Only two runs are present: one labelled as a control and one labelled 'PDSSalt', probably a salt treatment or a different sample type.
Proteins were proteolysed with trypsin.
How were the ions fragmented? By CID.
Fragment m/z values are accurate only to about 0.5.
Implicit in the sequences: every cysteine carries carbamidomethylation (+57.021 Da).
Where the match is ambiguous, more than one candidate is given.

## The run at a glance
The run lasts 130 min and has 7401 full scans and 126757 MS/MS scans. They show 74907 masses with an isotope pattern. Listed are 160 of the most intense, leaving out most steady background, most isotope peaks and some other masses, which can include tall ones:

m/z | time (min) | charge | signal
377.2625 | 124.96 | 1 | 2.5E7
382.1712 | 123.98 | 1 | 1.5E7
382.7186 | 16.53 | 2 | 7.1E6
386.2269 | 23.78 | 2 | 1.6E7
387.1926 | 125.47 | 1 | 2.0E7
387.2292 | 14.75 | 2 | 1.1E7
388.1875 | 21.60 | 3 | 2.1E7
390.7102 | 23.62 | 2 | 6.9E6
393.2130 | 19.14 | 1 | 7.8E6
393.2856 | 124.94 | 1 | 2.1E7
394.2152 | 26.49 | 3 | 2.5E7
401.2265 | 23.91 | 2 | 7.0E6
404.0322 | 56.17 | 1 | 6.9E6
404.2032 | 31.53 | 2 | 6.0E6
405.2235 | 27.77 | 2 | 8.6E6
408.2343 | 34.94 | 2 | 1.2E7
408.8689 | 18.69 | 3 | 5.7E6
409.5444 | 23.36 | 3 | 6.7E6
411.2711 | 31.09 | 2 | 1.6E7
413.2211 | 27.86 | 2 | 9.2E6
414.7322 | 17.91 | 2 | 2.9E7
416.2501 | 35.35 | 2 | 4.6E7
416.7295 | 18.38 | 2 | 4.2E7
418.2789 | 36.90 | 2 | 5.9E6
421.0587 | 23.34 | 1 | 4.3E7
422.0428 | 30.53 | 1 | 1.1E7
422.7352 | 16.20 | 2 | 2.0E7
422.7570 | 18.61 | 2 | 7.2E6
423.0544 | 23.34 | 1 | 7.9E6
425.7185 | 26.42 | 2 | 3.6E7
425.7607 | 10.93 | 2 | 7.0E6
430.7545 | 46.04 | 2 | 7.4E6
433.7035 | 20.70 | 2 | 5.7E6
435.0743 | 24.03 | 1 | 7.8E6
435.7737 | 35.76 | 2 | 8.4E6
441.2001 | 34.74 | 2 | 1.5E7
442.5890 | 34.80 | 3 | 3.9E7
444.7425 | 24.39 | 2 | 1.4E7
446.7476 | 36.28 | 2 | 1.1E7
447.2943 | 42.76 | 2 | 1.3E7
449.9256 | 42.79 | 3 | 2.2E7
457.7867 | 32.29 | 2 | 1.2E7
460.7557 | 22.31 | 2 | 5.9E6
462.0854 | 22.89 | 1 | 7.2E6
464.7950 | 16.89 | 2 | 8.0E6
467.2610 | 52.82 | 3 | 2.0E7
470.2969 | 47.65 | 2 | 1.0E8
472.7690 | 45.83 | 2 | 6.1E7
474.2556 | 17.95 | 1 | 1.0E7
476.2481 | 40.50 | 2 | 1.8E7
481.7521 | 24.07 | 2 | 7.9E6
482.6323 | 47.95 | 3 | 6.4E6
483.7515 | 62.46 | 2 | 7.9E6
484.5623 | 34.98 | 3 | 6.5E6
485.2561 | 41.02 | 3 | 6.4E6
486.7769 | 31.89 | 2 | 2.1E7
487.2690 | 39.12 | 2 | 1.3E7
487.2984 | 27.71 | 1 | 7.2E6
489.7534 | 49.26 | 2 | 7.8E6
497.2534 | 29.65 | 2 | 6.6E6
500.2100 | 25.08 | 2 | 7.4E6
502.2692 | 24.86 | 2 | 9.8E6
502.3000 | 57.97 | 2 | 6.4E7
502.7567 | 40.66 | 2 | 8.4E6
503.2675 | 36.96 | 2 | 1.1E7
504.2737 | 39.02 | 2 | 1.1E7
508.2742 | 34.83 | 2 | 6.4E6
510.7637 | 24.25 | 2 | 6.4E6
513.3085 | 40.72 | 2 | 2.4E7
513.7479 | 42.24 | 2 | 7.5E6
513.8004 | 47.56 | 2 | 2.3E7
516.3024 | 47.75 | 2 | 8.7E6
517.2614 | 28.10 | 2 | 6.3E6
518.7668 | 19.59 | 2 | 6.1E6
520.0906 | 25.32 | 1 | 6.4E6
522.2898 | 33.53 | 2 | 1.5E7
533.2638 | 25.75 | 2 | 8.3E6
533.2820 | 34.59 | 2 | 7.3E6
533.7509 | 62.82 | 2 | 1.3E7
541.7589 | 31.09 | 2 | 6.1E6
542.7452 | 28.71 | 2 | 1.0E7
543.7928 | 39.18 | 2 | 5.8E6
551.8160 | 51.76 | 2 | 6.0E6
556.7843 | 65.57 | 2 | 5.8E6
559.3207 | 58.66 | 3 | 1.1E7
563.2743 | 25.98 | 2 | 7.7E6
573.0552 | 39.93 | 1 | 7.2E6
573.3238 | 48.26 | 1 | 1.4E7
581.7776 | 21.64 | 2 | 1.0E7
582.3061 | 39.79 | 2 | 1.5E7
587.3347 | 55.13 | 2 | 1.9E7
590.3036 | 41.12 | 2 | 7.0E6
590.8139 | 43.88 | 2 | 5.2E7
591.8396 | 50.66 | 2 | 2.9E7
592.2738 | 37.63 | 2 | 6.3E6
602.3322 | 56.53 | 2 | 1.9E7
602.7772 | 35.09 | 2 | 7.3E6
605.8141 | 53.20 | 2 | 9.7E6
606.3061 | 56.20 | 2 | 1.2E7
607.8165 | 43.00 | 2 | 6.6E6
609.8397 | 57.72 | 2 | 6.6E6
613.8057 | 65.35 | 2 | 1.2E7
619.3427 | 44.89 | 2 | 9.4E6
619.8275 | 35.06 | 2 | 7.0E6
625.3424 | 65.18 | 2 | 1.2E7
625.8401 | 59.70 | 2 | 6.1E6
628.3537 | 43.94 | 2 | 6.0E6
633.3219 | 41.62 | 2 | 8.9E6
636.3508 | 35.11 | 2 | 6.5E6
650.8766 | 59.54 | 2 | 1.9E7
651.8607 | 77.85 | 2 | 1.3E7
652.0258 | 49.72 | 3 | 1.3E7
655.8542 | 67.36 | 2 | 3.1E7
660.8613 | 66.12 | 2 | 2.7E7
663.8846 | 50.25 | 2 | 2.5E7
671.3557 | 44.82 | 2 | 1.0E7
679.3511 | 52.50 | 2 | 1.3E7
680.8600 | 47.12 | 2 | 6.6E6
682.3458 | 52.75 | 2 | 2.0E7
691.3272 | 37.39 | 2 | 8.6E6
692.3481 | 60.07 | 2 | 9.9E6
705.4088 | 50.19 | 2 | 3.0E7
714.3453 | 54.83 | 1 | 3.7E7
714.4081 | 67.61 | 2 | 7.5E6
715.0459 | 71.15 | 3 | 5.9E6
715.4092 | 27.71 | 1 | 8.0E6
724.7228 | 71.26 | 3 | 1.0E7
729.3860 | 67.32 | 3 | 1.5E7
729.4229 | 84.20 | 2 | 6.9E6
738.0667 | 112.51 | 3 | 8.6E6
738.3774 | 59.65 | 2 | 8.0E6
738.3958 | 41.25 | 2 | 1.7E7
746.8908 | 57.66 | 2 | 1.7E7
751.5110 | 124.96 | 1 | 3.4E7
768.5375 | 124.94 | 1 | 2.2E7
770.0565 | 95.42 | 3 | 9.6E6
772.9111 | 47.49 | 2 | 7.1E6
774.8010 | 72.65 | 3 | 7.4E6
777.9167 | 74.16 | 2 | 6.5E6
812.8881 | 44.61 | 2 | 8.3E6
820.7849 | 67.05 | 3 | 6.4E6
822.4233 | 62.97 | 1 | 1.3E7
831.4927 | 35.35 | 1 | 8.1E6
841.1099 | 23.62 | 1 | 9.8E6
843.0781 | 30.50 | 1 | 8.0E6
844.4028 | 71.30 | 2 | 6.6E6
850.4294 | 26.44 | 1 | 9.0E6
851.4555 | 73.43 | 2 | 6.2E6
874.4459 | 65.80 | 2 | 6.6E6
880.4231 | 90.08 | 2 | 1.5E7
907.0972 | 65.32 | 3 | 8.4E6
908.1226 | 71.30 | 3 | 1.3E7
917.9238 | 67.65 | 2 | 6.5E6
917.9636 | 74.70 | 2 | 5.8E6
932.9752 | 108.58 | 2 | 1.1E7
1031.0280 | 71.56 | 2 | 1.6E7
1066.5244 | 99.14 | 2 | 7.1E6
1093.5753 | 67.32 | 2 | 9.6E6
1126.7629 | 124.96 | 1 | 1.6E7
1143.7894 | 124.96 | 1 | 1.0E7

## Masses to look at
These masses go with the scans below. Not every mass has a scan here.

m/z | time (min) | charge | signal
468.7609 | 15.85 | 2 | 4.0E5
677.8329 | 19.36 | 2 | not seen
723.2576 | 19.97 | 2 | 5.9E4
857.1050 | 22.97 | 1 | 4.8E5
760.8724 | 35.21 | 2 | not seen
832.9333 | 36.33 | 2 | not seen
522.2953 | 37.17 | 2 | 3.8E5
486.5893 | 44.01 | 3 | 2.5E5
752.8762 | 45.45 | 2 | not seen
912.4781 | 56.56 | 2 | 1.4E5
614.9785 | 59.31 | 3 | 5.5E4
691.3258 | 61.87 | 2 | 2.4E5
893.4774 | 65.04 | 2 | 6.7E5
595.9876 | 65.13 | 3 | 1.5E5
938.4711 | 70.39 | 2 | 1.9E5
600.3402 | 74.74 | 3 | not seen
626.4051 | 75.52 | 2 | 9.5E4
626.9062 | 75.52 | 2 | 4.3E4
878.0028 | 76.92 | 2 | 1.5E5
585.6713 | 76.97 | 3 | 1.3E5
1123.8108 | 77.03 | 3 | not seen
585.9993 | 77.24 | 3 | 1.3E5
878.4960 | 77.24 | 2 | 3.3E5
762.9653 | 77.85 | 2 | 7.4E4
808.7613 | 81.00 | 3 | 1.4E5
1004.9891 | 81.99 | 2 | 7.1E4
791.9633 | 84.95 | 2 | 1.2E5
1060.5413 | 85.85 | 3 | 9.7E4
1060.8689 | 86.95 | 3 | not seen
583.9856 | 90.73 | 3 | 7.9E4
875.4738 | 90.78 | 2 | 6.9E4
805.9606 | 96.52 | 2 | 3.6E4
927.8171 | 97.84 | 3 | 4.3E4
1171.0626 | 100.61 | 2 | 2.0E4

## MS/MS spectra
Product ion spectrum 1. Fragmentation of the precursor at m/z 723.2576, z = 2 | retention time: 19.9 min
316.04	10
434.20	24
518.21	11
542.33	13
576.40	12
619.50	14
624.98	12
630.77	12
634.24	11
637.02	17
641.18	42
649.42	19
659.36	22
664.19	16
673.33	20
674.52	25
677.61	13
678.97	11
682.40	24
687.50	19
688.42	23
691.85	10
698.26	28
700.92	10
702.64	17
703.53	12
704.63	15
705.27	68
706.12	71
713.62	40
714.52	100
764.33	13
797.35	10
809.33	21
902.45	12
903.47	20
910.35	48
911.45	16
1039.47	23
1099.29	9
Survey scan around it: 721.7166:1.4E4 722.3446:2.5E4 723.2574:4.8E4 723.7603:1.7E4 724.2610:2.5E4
ID: DCMETCSQSGDR
Confidence in the match: confident
Could also be: none close
Peak identities:
434.20	y4
518.21	b4-H2O
649.42	y6
714.52	parent-H2O++
797.35	b6
809.33	y7
910.35	y8
911.45	y8 M+1
1039.47	y9
1099.29	b9

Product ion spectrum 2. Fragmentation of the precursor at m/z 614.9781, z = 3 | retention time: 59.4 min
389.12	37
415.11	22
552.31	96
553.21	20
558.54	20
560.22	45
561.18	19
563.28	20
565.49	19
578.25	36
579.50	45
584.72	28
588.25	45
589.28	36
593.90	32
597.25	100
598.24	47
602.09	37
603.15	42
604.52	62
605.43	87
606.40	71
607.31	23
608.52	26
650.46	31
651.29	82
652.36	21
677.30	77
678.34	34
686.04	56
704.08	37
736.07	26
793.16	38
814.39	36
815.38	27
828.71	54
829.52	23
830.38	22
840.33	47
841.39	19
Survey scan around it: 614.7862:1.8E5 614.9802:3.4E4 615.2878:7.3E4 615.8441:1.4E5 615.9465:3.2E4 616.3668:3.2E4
ID: DAADVAIATMHSGIQVSR as its M+1 isotope
Confidence in the match: likely
Could also be: none close
Peak identities:
415.11	b9++
558.54	y10++
593.90	y11++
650.46	y12++
677.30	b14++
686.04	y13++
793.16	y15++
828.71	y16++

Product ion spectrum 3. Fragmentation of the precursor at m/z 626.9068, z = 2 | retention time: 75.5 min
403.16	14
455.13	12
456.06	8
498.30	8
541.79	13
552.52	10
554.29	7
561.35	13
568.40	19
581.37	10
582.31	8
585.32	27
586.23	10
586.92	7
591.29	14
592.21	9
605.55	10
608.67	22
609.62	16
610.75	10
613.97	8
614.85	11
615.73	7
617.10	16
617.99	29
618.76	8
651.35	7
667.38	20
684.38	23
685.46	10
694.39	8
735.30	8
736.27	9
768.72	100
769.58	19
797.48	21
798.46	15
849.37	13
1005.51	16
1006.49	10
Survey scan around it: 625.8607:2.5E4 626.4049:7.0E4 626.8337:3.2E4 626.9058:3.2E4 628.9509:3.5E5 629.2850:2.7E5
ID: IELVIVSPLLR as its M+1 isotope
Confidence in the match: likely
Could also be: none close
Peak identities:
455.13	b4
498.30	y4
568.40	b5
585.32	y5
586.23	y5 M+1
667.38	b6
684.38	y6
685.46	y6 M+1
797.48	y7

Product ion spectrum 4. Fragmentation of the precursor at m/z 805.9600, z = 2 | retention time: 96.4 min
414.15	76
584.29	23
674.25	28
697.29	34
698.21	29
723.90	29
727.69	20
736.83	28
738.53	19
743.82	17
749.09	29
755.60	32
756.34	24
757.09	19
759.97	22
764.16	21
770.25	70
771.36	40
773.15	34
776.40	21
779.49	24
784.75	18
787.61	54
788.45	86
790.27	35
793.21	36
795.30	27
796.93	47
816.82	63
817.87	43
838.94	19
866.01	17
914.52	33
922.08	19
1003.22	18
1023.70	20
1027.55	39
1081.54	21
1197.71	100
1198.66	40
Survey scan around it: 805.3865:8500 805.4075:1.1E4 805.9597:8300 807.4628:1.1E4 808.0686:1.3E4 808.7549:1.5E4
ID: FALPTPTSVLGLPIGQ
Confidence in the match: possible
Could also be: none close
Peak identities:
414.15	y4
584.29	y6
697.29	y7
779.49	y8-NH3
796.93	parent-H2O++
914.52	b9
1027.55	b10
1081.54	y11
1197.71	b12
1198.66	b12 M+1

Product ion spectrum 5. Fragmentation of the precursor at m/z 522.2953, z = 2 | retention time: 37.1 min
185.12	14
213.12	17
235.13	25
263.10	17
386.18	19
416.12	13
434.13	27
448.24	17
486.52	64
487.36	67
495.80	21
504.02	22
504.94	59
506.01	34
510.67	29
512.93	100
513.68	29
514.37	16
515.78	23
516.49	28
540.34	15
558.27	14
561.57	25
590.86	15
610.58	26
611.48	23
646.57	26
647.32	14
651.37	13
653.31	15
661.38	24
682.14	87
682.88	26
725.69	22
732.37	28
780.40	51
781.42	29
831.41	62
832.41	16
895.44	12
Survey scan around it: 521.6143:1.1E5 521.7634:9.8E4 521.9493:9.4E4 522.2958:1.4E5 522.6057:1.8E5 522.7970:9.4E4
ID: LVVANIGDSR
Confidence in the match: probable
Could also be: none close
Peak identities:
185.12	a2
213.12	b2
416.12	y4-H2O or y8++
434.13	y4
512.93	parent-H2O++
661.38	y6
732.37	y7
831.41	y8
832.41	y8 M+1

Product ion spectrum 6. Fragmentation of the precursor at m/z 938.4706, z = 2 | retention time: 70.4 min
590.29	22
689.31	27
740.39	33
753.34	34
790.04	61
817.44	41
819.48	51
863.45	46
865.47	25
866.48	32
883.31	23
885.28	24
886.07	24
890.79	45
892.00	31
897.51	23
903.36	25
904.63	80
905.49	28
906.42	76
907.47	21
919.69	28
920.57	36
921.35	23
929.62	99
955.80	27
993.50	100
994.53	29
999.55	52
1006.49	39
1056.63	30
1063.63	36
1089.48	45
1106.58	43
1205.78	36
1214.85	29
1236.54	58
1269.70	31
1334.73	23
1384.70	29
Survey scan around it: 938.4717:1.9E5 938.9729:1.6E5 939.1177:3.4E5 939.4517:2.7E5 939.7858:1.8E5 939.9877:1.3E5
ID: QYTVDYISSPEVSFLK
Confidence in the match: probable
Could also be: none close
Peak identities:
590.29	b5-NH3
753.34	b6-NH3
819.48	y7
865.47	b7-H2O or y15-H2O++
883.31	b7
906.42	y8
907.47	y8 M+1
929.62	parent-H2O++
993.50	y9
994.53	y9 M+1
1106.58	y10
1269.70	y11
1384.70	y12

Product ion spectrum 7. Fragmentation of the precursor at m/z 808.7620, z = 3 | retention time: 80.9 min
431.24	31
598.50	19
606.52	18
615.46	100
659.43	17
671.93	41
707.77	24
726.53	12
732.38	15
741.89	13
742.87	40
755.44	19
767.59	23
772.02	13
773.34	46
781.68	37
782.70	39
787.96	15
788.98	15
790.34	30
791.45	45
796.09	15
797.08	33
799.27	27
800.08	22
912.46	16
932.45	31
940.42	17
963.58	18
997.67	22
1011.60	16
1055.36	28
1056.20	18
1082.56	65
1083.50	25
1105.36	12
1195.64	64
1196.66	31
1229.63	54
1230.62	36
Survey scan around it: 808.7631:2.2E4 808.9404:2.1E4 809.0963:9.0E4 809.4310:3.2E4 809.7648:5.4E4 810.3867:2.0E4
ID: NSIALEQALAAIPSIDSEAVQQR
Confidence in the match: probable
Could also be: none close
Peak identities:
431.24	y3
598.50	b12++
606.52	y11-H2O++
615.46	y11++
671.93	y12++
707.77	y13++
742.87	y14++
912.46	b18++
932.45	y8
940.42	b9
963.58	y18++
997.67	b20++
1011.60	b10
1055.36	y20++
1082.56	b11
1083.50	b11 M+1
1195.64	b12
1196.66	b12 M+1
1229.63	y11
1230.62	y11 M+1

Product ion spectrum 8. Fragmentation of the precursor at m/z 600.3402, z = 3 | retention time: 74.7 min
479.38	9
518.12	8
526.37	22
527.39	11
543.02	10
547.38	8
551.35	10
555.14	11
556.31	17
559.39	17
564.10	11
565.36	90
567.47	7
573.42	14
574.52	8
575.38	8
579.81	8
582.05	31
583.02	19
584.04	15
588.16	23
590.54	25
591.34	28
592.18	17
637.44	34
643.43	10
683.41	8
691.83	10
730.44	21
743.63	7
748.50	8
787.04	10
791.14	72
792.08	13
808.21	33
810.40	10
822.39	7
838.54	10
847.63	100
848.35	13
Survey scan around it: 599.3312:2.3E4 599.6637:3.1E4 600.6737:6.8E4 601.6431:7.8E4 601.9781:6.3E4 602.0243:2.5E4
ID: ALESLTGAVFQRPPLIS
Confidence in the match: confident
Could also be: none close
Peak identities:
479.38	y8++
526.37	y5
527.39	y5 M+1
559.39	b11++
637.44	b12++
643.43	y12++
791.14	b15++
808.21	y15++
810.40	y7
847.63	b16++

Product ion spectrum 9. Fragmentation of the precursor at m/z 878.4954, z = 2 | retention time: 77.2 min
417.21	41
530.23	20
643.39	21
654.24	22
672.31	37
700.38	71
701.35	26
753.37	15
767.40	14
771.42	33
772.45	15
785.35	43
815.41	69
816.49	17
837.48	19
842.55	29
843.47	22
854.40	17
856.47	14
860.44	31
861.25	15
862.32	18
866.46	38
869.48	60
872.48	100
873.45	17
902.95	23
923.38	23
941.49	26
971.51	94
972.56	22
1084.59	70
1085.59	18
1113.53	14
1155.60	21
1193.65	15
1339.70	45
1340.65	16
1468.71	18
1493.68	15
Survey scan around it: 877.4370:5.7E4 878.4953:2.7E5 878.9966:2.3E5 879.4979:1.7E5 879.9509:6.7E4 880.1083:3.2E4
ID: LISDATALVGN[Deamidated]GLIELR
Confidence in the match: probable
Could also be: none close
Peak identities:
417.21	y3
530.23	y4
643.39	y5
654.24	b7-H2O
672.31	b7
700.38	y6
701.35	y6 M+1
767.40	b8-H2O
785.35	b8
815.41	y7
816.49	y7 M+1
854.40	y8-H2O
856.47	a9
866.46	b9-H2O
869.48	parent-H2O++
872.48	y8
873.45	y8 M+1
923.38	b10-H2O
941.49	b10
971.51	y9
972.56	y9 M+1
1084.59	y10
1085.59	y10 M+1
1113.53	b12
1155.60	y11
1339.70	b14
1340.65	b14 M+1
1468.71	b15

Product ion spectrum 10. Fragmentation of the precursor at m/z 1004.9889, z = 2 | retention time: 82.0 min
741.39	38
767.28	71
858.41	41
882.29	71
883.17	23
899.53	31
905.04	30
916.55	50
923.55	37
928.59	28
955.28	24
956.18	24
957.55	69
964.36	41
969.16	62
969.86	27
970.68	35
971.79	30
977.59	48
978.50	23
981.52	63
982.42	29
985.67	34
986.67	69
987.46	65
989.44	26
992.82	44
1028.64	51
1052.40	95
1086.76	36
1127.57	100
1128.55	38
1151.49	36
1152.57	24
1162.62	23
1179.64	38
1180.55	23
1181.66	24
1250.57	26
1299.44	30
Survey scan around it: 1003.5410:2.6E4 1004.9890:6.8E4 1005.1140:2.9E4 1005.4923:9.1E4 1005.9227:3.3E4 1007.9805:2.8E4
ID: [Acetyl]-ATASLSSVVVAVDGSEESMK
Confidence in the match: probable
Could also be: none close
Peak identities:
767.28	y7
858.41	b9
882.29	y8
883.17	y8 M+1
957.55	b10
981.52	y9
982.42	y9 M+1
1028.64	b11
1052.40	y10
1127.57	b12
1128.55	b12 M+1
1151.49	y11
1152.57	y11 M+1
1250.57	y12

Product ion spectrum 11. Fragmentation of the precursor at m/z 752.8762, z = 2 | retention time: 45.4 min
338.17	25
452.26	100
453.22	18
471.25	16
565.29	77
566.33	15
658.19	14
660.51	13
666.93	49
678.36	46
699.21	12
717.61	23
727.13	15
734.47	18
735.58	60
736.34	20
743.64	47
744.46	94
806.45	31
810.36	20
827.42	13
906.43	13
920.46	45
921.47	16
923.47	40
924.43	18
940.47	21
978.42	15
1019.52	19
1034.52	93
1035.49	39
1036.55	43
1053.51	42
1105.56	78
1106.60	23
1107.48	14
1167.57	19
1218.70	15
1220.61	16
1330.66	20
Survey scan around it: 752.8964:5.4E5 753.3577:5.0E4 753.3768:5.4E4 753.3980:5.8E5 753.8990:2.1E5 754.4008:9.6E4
ID: LASLAENSMNAVER
Confidence in the match: probable
Could also be: none close
Peak identities:
699.21	b7
743.64	parent-H2O++
806.45	y7
920.46	y8
921.47	y8 M+1
1330.66	b13

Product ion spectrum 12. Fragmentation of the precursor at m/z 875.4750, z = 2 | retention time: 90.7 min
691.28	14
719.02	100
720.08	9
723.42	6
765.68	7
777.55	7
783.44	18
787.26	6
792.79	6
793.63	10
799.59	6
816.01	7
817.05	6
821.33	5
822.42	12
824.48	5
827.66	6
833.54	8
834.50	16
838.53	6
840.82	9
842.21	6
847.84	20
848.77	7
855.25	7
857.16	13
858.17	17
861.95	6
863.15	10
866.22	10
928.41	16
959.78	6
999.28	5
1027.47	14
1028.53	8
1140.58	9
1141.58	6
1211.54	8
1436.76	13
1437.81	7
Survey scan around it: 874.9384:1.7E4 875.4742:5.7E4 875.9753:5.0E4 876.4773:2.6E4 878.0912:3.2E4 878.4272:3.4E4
ID: AIEPQALVEFFGTLSK
Confidence in the match: probable
Could also be: none close
Peak identities:
719.02	y13++
723.42	b7
783.44	y14++
822.42	b8
866.22	parent-H2O++
928.41	y8
1027.47	y9
1028.53	y9 M+1
1140.58	y10
1141.58	y10 M+1
1211.54	y11
1436.76	y13
1437.81	y13 M+1

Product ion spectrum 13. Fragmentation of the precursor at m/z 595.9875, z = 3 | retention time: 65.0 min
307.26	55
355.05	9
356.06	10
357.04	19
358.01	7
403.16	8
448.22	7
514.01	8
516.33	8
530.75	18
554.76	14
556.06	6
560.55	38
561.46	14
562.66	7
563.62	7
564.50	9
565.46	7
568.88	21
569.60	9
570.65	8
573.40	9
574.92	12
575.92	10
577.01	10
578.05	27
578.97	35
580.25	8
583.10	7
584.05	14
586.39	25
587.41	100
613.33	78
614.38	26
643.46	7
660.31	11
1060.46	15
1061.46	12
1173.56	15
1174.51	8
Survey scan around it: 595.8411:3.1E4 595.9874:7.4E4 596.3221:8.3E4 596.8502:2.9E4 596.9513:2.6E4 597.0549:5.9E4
ID: LGNFVEGNTQIPIIDR
Confidence in the match: probable
Could also be: none close
Peak identities:
307.26	y5++
403.16	y3
516.33	y4
530.75	b10++
554.76	y10-H2O++
587.41	b11++
613.33	y5
614.38	y5 M+1
643.46	b6-NH3
660.31	b6
1060.46	b10
1061.46	b10 M+1
1173.56	b11
1174.51	b11 M+1

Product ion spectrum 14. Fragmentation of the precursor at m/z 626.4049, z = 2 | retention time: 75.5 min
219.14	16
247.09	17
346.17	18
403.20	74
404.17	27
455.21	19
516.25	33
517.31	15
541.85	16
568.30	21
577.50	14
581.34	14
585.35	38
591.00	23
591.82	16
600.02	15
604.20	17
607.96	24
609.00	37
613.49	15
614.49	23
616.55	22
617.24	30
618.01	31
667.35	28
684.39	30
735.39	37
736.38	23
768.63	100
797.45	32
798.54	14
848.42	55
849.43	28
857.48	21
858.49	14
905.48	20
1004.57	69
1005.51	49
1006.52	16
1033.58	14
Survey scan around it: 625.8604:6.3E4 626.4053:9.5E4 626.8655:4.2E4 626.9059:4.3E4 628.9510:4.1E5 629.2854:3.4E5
ID: IELVIVSPLLR
Confidence in the match: probable
Could also be: none close
Peak identities:
455.21	b4
568.30	b5
585.35	y5
617.24	parent-H2O++
667.35	b6
684.39	y6
797.45	y7
798.54	y7 M+1

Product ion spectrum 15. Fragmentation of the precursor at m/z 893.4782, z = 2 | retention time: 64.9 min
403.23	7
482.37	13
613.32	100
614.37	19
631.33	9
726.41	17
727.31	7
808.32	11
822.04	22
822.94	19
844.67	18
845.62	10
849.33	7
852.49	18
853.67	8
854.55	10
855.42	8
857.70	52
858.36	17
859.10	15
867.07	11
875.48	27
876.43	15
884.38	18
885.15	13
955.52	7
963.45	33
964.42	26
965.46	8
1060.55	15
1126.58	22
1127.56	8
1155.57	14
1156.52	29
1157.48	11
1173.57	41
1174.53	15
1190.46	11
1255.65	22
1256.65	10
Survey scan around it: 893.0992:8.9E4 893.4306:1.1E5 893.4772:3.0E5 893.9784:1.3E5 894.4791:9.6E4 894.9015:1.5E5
The same neutral mass as scan 13, at another charge and at about the same time. Recurring here: that scan's b10, b11, y3 and y5.
ID: LGNFVEGNTQIPIIDR
Confidence in the match: confident
Could also be: none close
Peak identities:
403.23	y3
613.32	y5
614.37	y5 M+1
726.41	y6
727.31	y6 M+1
808.32	y14++
854.55	y7
884.38	parent-H2O++
955.52	y8
1060.55	b10
1126.58	y10
1127.56	y10 M+1
1155.57	b11-H2O
1156.52	b11-NH3
1157.48	b11-NH3 M+1
1173.57	b11
1174.53	b11 M+1
1255.65	y11
1256.65	y11 M+1

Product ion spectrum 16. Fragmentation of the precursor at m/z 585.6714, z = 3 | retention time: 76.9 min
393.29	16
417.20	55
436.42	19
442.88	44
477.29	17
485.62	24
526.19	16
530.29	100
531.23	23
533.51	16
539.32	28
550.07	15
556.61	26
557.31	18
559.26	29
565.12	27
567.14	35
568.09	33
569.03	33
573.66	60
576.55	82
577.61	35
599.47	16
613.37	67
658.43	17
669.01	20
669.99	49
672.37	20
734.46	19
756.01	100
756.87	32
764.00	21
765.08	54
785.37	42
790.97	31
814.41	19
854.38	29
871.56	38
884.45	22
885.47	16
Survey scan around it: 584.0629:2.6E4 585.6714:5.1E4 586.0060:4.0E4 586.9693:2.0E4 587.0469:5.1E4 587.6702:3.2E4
Compared with scan 9, this peptide measures about 0.98 Da lighter. The peaks in common include that scan's b7, b8, y3 and y4.
ID: LISDATALVGNGLIELR
Confidence in the match: confident
Could also be: none close
Peak identities:
393.29	b8++
417.20	y3
436.42	y8++
442.88	b9++
485.62	y9++
530.29	y4
531.23	y4 M+1
613.37	b13++
669.99	b14++
672.37	b7
734.46	b15++
765.08	y15++
785.37	b8
790.97	b16++
814.41	y7
871.56	y8
884.45	b9

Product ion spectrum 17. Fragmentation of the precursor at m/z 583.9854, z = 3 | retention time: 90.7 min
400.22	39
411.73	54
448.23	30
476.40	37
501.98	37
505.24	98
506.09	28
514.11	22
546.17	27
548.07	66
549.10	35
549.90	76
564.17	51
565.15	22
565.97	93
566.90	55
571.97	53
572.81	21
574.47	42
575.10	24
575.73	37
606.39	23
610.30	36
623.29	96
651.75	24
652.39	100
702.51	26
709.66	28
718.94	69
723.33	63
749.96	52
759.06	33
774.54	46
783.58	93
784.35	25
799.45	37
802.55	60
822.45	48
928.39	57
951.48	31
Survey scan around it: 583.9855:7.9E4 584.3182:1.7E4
The same neutral mass as scan 12, in a different charge state and at about the same time. The peaks in common include scan 12's b7, b8, y8, y13++ and y14++.
ID: AIEPQALVEFFGTLSK
Confidence in the match: confident
Could also be: none close
Peak identities:
411.73	b8++
448.23	y4
476.40	b9++
505.24	y5
506.09	y5 M+1
514.11	y9++
549.90	b10++
606.39	y11++
610.30	b6
623.29	b11++
651.75	b12++
652.39	y6
702.51	b13++
718.94	y13++
723.33	b7
759.06	b14++
783.58	y14++
799.45	y7
802.55	b15++
822.45	b8
928.39	y8
951.48	b9

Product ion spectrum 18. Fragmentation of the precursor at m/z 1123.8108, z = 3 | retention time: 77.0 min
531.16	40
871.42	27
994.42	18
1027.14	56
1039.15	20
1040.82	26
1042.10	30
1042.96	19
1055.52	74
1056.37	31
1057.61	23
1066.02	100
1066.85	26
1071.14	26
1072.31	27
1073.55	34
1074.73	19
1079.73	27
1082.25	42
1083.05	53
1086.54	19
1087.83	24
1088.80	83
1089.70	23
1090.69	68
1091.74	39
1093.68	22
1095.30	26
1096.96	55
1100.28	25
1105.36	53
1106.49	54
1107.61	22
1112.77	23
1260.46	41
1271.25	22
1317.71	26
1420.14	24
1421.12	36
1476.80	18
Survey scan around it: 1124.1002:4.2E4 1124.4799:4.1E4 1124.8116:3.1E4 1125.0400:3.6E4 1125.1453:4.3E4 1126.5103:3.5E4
ID: GACQICGDDLGLGPGGDPFVACNECAFPVCR
Confidence in the match: possible
Could also be: none close
Peak identities:
531.16	y4
994.42	b20++
1027.14	y18++
1055.52	y19++
1072.31	b10-H2O
1090.69	b10
1091.74	b10 M+1
1260.46	b12
1317.71	b13
1420.14	b27++

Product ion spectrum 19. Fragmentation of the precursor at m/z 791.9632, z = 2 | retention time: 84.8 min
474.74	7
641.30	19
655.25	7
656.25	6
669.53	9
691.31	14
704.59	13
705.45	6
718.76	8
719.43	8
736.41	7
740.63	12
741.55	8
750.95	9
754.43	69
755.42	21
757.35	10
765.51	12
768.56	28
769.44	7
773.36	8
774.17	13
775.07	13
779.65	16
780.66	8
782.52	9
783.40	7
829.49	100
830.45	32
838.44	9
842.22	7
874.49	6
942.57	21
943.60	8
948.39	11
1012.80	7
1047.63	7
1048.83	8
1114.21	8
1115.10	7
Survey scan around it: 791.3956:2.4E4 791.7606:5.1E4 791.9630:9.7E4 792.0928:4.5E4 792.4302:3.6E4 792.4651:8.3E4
ID: AIVDEILPPVFLTR
Confidence in the match: probable
Could also be: none close
Peak identities:
641.30	b6
736.41	b7-H2O
754.43	b7
755.42	b7 M+1
829.49	y7
830.45	y7 M+1
942.57	y8
943.60	y8 M+1
948.39	b9
1047.63	b10

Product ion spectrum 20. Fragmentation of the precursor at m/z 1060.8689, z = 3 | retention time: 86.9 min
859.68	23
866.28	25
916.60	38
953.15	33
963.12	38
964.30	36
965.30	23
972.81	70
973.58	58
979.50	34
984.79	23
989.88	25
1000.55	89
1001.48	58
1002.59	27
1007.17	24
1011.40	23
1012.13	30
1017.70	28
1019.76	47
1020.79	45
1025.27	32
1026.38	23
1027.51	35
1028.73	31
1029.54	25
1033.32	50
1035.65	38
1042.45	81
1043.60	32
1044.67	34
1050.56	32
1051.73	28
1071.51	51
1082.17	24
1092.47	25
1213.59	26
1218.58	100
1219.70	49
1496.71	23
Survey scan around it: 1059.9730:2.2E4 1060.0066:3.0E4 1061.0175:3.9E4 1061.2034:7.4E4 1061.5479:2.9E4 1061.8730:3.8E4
ID: VETQINAQLTDSYN[Deamidated]GLTIFAPTDAAIDGLK
Confidence in the match: possible
Could also be: none close
Peak identities:
859.68	y17++
916.60	b17-H2O++
984.79	y19++
1000.55	y10
1001.48	y10 M+1
1042.45	y20++
1071.51	y11
1082.17	b20-H2O++
1092.47	y21++
1213.59	b11
1218.58	y12
1219.70	y12 M+1

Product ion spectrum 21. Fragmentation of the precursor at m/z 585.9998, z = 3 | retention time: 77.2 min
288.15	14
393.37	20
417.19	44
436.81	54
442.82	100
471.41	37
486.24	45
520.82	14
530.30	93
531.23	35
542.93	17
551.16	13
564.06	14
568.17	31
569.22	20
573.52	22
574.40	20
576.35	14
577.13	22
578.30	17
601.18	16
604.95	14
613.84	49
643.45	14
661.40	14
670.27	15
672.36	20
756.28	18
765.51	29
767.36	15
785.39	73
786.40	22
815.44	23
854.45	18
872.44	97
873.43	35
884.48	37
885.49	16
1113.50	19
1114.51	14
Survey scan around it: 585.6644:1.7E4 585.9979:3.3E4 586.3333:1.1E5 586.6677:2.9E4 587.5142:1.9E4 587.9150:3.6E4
Same neutral mass as scan 9, at another charge and at about the same time. The peaks in common include that scan's b7, b8, b12, y3, y4, y5, y7 and y8.
ID: LISDATALVGN[Deamidated]GLIELR
Confidence in the match: confident
Could also be: none close
Peak identities:
288.15	y2
393.37	b8++
417.19	y3
436.81	y8++
442.82	b9++
471.41	b10++
486.24	y9++
530.30	y4
531.23	y4 M+1
542.93	y10++
601.18	b6
604.95	b13-H2O++
613.84	b13++
643.45	y5
661.40	b14-H2O++
670.27	b14++
672.36	b7
765.51	y15++
767.36	b8-H2O
785.39	b8
786.40	b8 M+1
815.44	y7
854.45	y8-H2O
872.44	y8
873.43	y8 M+1
884.48	b9
885.49	b9 M+1
1113.50	b12
1114.51	b12 M+1

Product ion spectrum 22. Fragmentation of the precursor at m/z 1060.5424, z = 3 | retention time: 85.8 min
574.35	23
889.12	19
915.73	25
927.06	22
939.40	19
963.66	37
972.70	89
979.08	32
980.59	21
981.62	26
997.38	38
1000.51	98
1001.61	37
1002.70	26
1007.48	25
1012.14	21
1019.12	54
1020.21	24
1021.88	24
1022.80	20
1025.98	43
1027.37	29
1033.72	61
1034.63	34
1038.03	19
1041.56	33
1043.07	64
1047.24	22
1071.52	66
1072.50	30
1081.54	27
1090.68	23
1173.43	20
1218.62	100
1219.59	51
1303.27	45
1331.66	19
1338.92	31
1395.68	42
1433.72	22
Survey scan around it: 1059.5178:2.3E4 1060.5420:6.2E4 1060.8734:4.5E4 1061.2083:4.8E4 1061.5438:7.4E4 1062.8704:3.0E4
ID: VETQINAQLTDSYNGLTIFAPTDAAIDGLK
Confidence in the match: possible
Could also be: none close
Peak identities:
972.70	b18-H2O++
980.59	b9-NH3
981.62	b18++
997.38	b9
1000.51	y10
1001.61	y10 M+1
1041.56	y20++
1071.52	y11
1072.50	y11 M+1
1081.54	b10-NH3 or b20-H2O++
1090.68	b20++
1218.62	y12
1219.59	y12 M+1
1331.66	y13

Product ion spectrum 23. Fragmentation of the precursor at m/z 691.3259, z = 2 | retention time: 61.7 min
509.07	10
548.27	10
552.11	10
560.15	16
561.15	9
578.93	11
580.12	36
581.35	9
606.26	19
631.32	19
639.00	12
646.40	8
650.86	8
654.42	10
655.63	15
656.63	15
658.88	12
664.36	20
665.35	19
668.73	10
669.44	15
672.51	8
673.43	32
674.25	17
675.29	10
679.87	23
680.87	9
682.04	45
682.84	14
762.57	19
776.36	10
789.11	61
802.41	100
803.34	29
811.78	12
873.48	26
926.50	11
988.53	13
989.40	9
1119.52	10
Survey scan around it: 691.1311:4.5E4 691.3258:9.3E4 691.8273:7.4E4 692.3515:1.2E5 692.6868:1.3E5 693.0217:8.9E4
ID: FDMDAPVGPFGTK
Confidence in the match: probable
Could also be: none close
Peak identities:
509.07	b4
552.11	a5
580.12	b5
606.26	y6
682.04	parent-H2O++
776.36	b7
802.41	y8
803.34	y8 M+1
873.48	y9
988.53	y10
989.40	y10 M+1
1119.52	y11

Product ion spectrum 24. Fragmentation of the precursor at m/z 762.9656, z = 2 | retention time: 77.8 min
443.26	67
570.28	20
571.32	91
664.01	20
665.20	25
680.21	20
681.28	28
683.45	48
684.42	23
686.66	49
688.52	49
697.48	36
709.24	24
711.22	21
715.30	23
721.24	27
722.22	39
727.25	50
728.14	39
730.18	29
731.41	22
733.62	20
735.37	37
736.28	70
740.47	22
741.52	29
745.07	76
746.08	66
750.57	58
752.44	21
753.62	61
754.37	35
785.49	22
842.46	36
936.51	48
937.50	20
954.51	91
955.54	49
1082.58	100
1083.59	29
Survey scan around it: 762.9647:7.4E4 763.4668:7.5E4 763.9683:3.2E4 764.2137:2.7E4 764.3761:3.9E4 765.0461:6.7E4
ID: LLVEDIGTLKPTIL
Confidence in the match: confident
Could also be: none close
Peak identities:
443.26	y4
570.28	b5
571.32	y5
665.20	b6-H2O
683.45	b6
684.42	y6
697.48	b13++ or y13-H2O++
740.47	b7
753.62	parent-H2O++
785.49	y7
842.46	y8
936.51	b9-H2O
937.50	b9-H2O M+1
954.51	b9
955.54	y9
1082.58	b10
1083.59	b10 M+1

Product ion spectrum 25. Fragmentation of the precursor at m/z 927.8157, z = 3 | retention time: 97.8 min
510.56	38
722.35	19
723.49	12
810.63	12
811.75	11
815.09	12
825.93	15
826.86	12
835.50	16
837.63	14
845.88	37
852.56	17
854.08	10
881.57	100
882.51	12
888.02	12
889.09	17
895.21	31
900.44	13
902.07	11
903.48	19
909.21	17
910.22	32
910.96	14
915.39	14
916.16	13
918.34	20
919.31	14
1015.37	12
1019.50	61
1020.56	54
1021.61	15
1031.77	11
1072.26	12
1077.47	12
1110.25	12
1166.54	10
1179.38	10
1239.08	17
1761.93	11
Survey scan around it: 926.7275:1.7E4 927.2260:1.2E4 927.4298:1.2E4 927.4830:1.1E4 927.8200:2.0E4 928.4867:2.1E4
ID: TSILALQSLYDVDDNIPSLGLFTER as its M+1 isotope
Confidence in the match: possible
Could also be: none close
Peak identities:
510.56	y9++
722.35	y6
835.50	y7
845.88	y15++
881.57	b16++
1019.50	y9
1239.08	b23++
1761.93	b16

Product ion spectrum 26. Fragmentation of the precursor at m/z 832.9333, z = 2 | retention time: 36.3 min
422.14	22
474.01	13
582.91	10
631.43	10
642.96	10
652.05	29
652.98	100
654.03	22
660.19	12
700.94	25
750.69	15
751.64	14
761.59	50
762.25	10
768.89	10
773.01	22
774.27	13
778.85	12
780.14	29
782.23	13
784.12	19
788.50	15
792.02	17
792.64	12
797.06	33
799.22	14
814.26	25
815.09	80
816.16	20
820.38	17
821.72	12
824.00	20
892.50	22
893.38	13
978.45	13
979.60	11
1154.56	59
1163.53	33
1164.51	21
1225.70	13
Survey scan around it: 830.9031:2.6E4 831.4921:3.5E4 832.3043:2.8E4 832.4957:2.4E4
ID: EPAAAAPAAAAAATGAAPSK
Confidence in the match: probable
Could also be: none close
Peak identities:
422.14	b5-H2O
631.43	y7
824.00	parent-H2O++
892.50	b11
893.38	b11 M+1
1154.56	y14
1225.70	y15

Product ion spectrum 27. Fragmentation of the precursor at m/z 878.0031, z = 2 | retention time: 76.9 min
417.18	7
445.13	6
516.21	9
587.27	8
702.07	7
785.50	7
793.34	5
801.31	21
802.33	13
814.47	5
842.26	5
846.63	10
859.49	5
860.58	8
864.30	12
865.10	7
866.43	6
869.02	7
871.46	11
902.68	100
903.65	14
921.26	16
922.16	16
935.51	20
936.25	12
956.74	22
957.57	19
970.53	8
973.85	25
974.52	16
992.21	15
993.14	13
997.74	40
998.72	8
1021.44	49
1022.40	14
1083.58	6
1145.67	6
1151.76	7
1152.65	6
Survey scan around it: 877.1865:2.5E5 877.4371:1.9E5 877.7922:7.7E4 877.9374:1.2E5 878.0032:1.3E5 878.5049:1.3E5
Same neutral mass as scan 16, at another charge and at about the same time. Shared peaks include that scan's b8, y3, y7 and y8.
ID: LISDATALVGNGLIELR
Confidence in the match: probable
Could also be: none close
Peak identities:
417.18	y3
785.50	b8
814.47	y7
866.43	b9-H2O
869.02	parent-H2O++
871.46	y8
970.53	y9
1083.58	y10

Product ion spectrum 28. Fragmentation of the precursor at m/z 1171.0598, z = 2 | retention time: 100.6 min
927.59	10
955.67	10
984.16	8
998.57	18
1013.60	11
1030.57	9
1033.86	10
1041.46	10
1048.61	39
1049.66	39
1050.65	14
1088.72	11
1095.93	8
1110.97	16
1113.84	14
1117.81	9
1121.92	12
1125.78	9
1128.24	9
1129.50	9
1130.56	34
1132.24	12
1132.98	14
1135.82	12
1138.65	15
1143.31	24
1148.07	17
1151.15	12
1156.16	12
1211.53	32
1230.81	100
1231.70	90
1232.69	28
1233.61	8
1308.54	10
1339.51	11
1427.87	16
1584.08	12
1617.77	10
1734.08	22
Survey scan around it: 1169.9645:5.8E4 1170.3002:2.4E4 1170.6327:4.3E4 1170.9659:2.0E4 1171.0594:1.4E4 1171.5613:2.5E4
ID: GQGLLAEWFQPYGAVDYADIQ
Confidence in the match: possible
Could also be: none close
Peak identities:
1130.56	b10
1211.53	y11
1339.51	y12
1617.77	b15

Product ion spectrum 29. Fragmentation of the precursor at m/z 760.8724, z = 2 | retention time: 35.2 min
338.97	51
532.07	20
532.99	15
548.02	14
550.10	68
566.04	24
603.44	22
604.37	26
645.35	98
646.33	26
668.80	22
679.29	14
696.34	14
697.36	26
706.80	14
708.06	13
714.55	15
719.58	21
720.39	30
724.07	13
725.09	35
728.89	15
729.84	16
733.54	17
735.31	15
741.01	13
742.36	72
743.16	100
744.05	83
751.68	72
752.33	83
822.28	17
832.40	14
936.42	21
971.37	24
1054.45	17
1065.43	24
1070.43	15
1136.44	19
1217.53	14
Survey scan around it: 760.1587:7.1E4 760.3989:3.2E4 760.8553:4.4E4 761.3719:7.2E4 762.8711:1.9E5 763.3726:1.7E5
ID: LASLAENSM[Oxidation]NAVER
Confidence in the match: confident
Could also be: none close
Peak identities:
668.80	y12++
735.31	y6
751.68	parent-H2O++
822.28	y7
936.42	y8
1065.43	y9
1136.44	y10
1217.53	b12

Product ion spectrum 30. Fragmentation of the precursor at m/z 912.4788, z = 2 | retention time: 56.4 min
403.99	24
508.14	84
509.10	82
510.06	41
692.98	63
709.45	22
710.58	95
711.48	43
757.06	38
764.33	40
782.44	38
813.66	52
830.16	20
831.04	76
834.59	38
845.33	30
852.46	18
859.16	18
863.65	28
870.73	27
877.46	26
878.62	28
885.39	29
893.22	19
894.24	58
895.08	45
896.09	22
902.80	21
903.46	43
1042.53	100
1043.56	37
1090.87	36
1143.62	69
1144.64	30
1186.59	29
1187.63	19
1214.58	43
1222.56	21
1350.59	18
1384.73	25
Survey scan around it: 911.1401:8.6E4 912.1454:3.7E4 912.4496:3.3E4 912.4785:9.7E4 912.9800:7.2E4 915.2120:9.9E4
ID: VGPEGGLATPLATEAEGVR
Confidence in the match: probable
Could also be: none close
Peak identities:
692.98	y14++
764.33	b9-H2O
782.44	b9
834.59	y17++
903.46	parent-H2O++
1042.53	y10
1043.56	y10 M+1
1143.62	y11
1144.64	y11 M+1
1214.58	y12
1384.73	y14

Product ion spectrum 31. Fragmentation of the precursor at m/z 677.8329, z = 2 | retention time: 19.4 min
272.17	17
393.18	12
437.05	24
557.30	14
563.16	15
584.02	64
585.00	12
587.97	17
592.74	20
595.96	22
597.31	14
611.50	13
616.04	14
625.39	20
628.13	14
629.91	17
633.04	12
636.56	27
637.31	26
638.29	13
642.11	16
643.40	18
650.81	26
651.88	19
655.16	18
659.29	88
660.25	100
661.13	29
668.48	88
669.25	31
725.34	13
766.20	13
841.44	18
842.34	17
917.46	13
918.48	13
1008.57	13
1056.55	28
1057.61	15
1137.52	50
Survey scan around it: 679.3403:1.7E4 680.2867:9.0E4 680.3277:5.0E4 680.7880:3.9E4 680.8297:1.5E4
ID: GIQSQHDEIEAK
Confidence in the match: confident
Could also be: none close
Peak identities:
584.02	y10-H2O++
592.74	y10++
668.48	parent-H2O++
766.20	b7
841.44	y7
1008.57	b9
1056.55	y9
1057.61	y9 M+1
1137.52	b10

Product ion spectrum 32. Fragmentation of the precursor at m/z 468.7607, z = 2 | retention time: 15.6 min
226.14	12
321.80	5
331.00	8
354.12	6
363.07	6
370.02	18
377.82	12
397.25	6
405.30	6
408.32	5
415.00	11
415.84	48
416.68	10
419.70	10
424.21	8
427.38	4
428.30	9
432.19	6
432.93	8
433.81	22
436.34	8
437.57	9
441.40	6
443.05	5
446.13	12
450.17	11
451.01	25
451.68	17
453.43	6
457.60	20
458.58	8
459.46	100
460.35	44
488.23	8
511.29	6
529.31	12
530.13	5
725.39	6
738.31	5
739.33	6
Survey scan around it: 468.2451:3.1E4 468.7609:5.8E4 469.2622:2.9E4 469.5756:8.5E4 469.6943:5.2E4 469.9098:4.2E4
ID: unknown

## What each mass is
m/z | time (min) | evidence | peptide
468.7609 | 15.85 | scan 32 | unknown
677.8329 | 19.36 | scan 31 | GIQSQHDEIEAK
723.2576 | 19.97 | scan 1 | DCMETCSQSGDR
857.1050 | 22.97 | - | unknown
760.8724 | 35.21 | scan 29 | LASLAENSM[Oxidation]NAVER
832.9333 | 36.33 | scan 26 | EPAAAAPAAAAAATGAAPSK
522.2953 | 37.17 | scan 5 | LVVANIGDSR
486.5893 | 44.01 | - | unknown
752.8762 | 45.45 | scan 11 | LASLAENSMNAVER
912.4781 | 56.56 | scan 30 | VGPEGGLATPLATEAEGVR
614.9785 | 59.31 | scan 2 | DAADVAIATMHSGIQVSR as its M+1 isotope (uncertain)
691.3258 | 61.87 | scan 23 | FDMDAPVGPFGTK
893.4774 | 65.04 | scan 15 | LGNFVEGNTQIPIIDR
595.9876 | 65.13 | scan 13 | LGNFVEGNTQIPIIDR
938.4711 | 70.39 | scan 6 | QYTVDYISSPEVSFLK
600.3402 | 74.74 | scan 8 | ALESLTGAVFQRPPLIS
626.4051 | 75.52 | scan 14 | IELVIVSPLLR
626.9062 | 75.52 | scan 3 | IELVIVSPLLR as its M+1 isotope (uncertain)
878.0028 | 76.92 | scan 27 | LISDATALVGNGLIELR
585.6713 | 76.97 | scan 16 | LISDATALVGNGLIELR
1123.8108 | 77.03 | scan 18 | GACQICGDDLGLGPGGDPFVACNECAFPVCR (uncertain)
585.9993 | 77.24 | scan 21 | LISDATALVGN[Deamidated]GLIELR
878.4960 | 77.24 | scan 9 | LISDATALVGN[Deamidated]GLIELR
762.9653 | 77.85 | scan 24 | LLVEDIGTLKPTIL
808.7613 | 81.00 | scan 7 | NSIALEQALAAIPSIDSEAVQQR
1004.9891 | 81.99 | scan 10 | [Acetyl]-ATASLSSVVVAVDGSEESMK
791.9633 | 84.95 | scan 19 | AIVDEILPPVFLTR
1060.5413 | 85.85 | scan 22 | VETQINAQLTDSYNGLTIFAPTDAAIDGLK (uncertain)
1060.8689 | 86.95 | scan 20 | VETQINAQLTDSYN[Deamidated]GLTIFAPTDAAIDGLK (uncertain)
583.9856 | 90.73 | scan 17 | AIEPQALVEFFGTLSK
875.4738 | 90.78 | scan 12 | AIEPQALVEFFGTLSK
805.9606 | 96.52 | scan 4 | FALPTPTSVLGLPIGQ (uncertain)
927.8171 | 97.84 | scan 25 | TSILALQSLYDVDDNIPSLGLFTER as its M+1 isotope (uncertain)
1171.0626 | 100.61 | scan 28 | GQGLLAEWFQPYGAVDYADIQ (uncertain)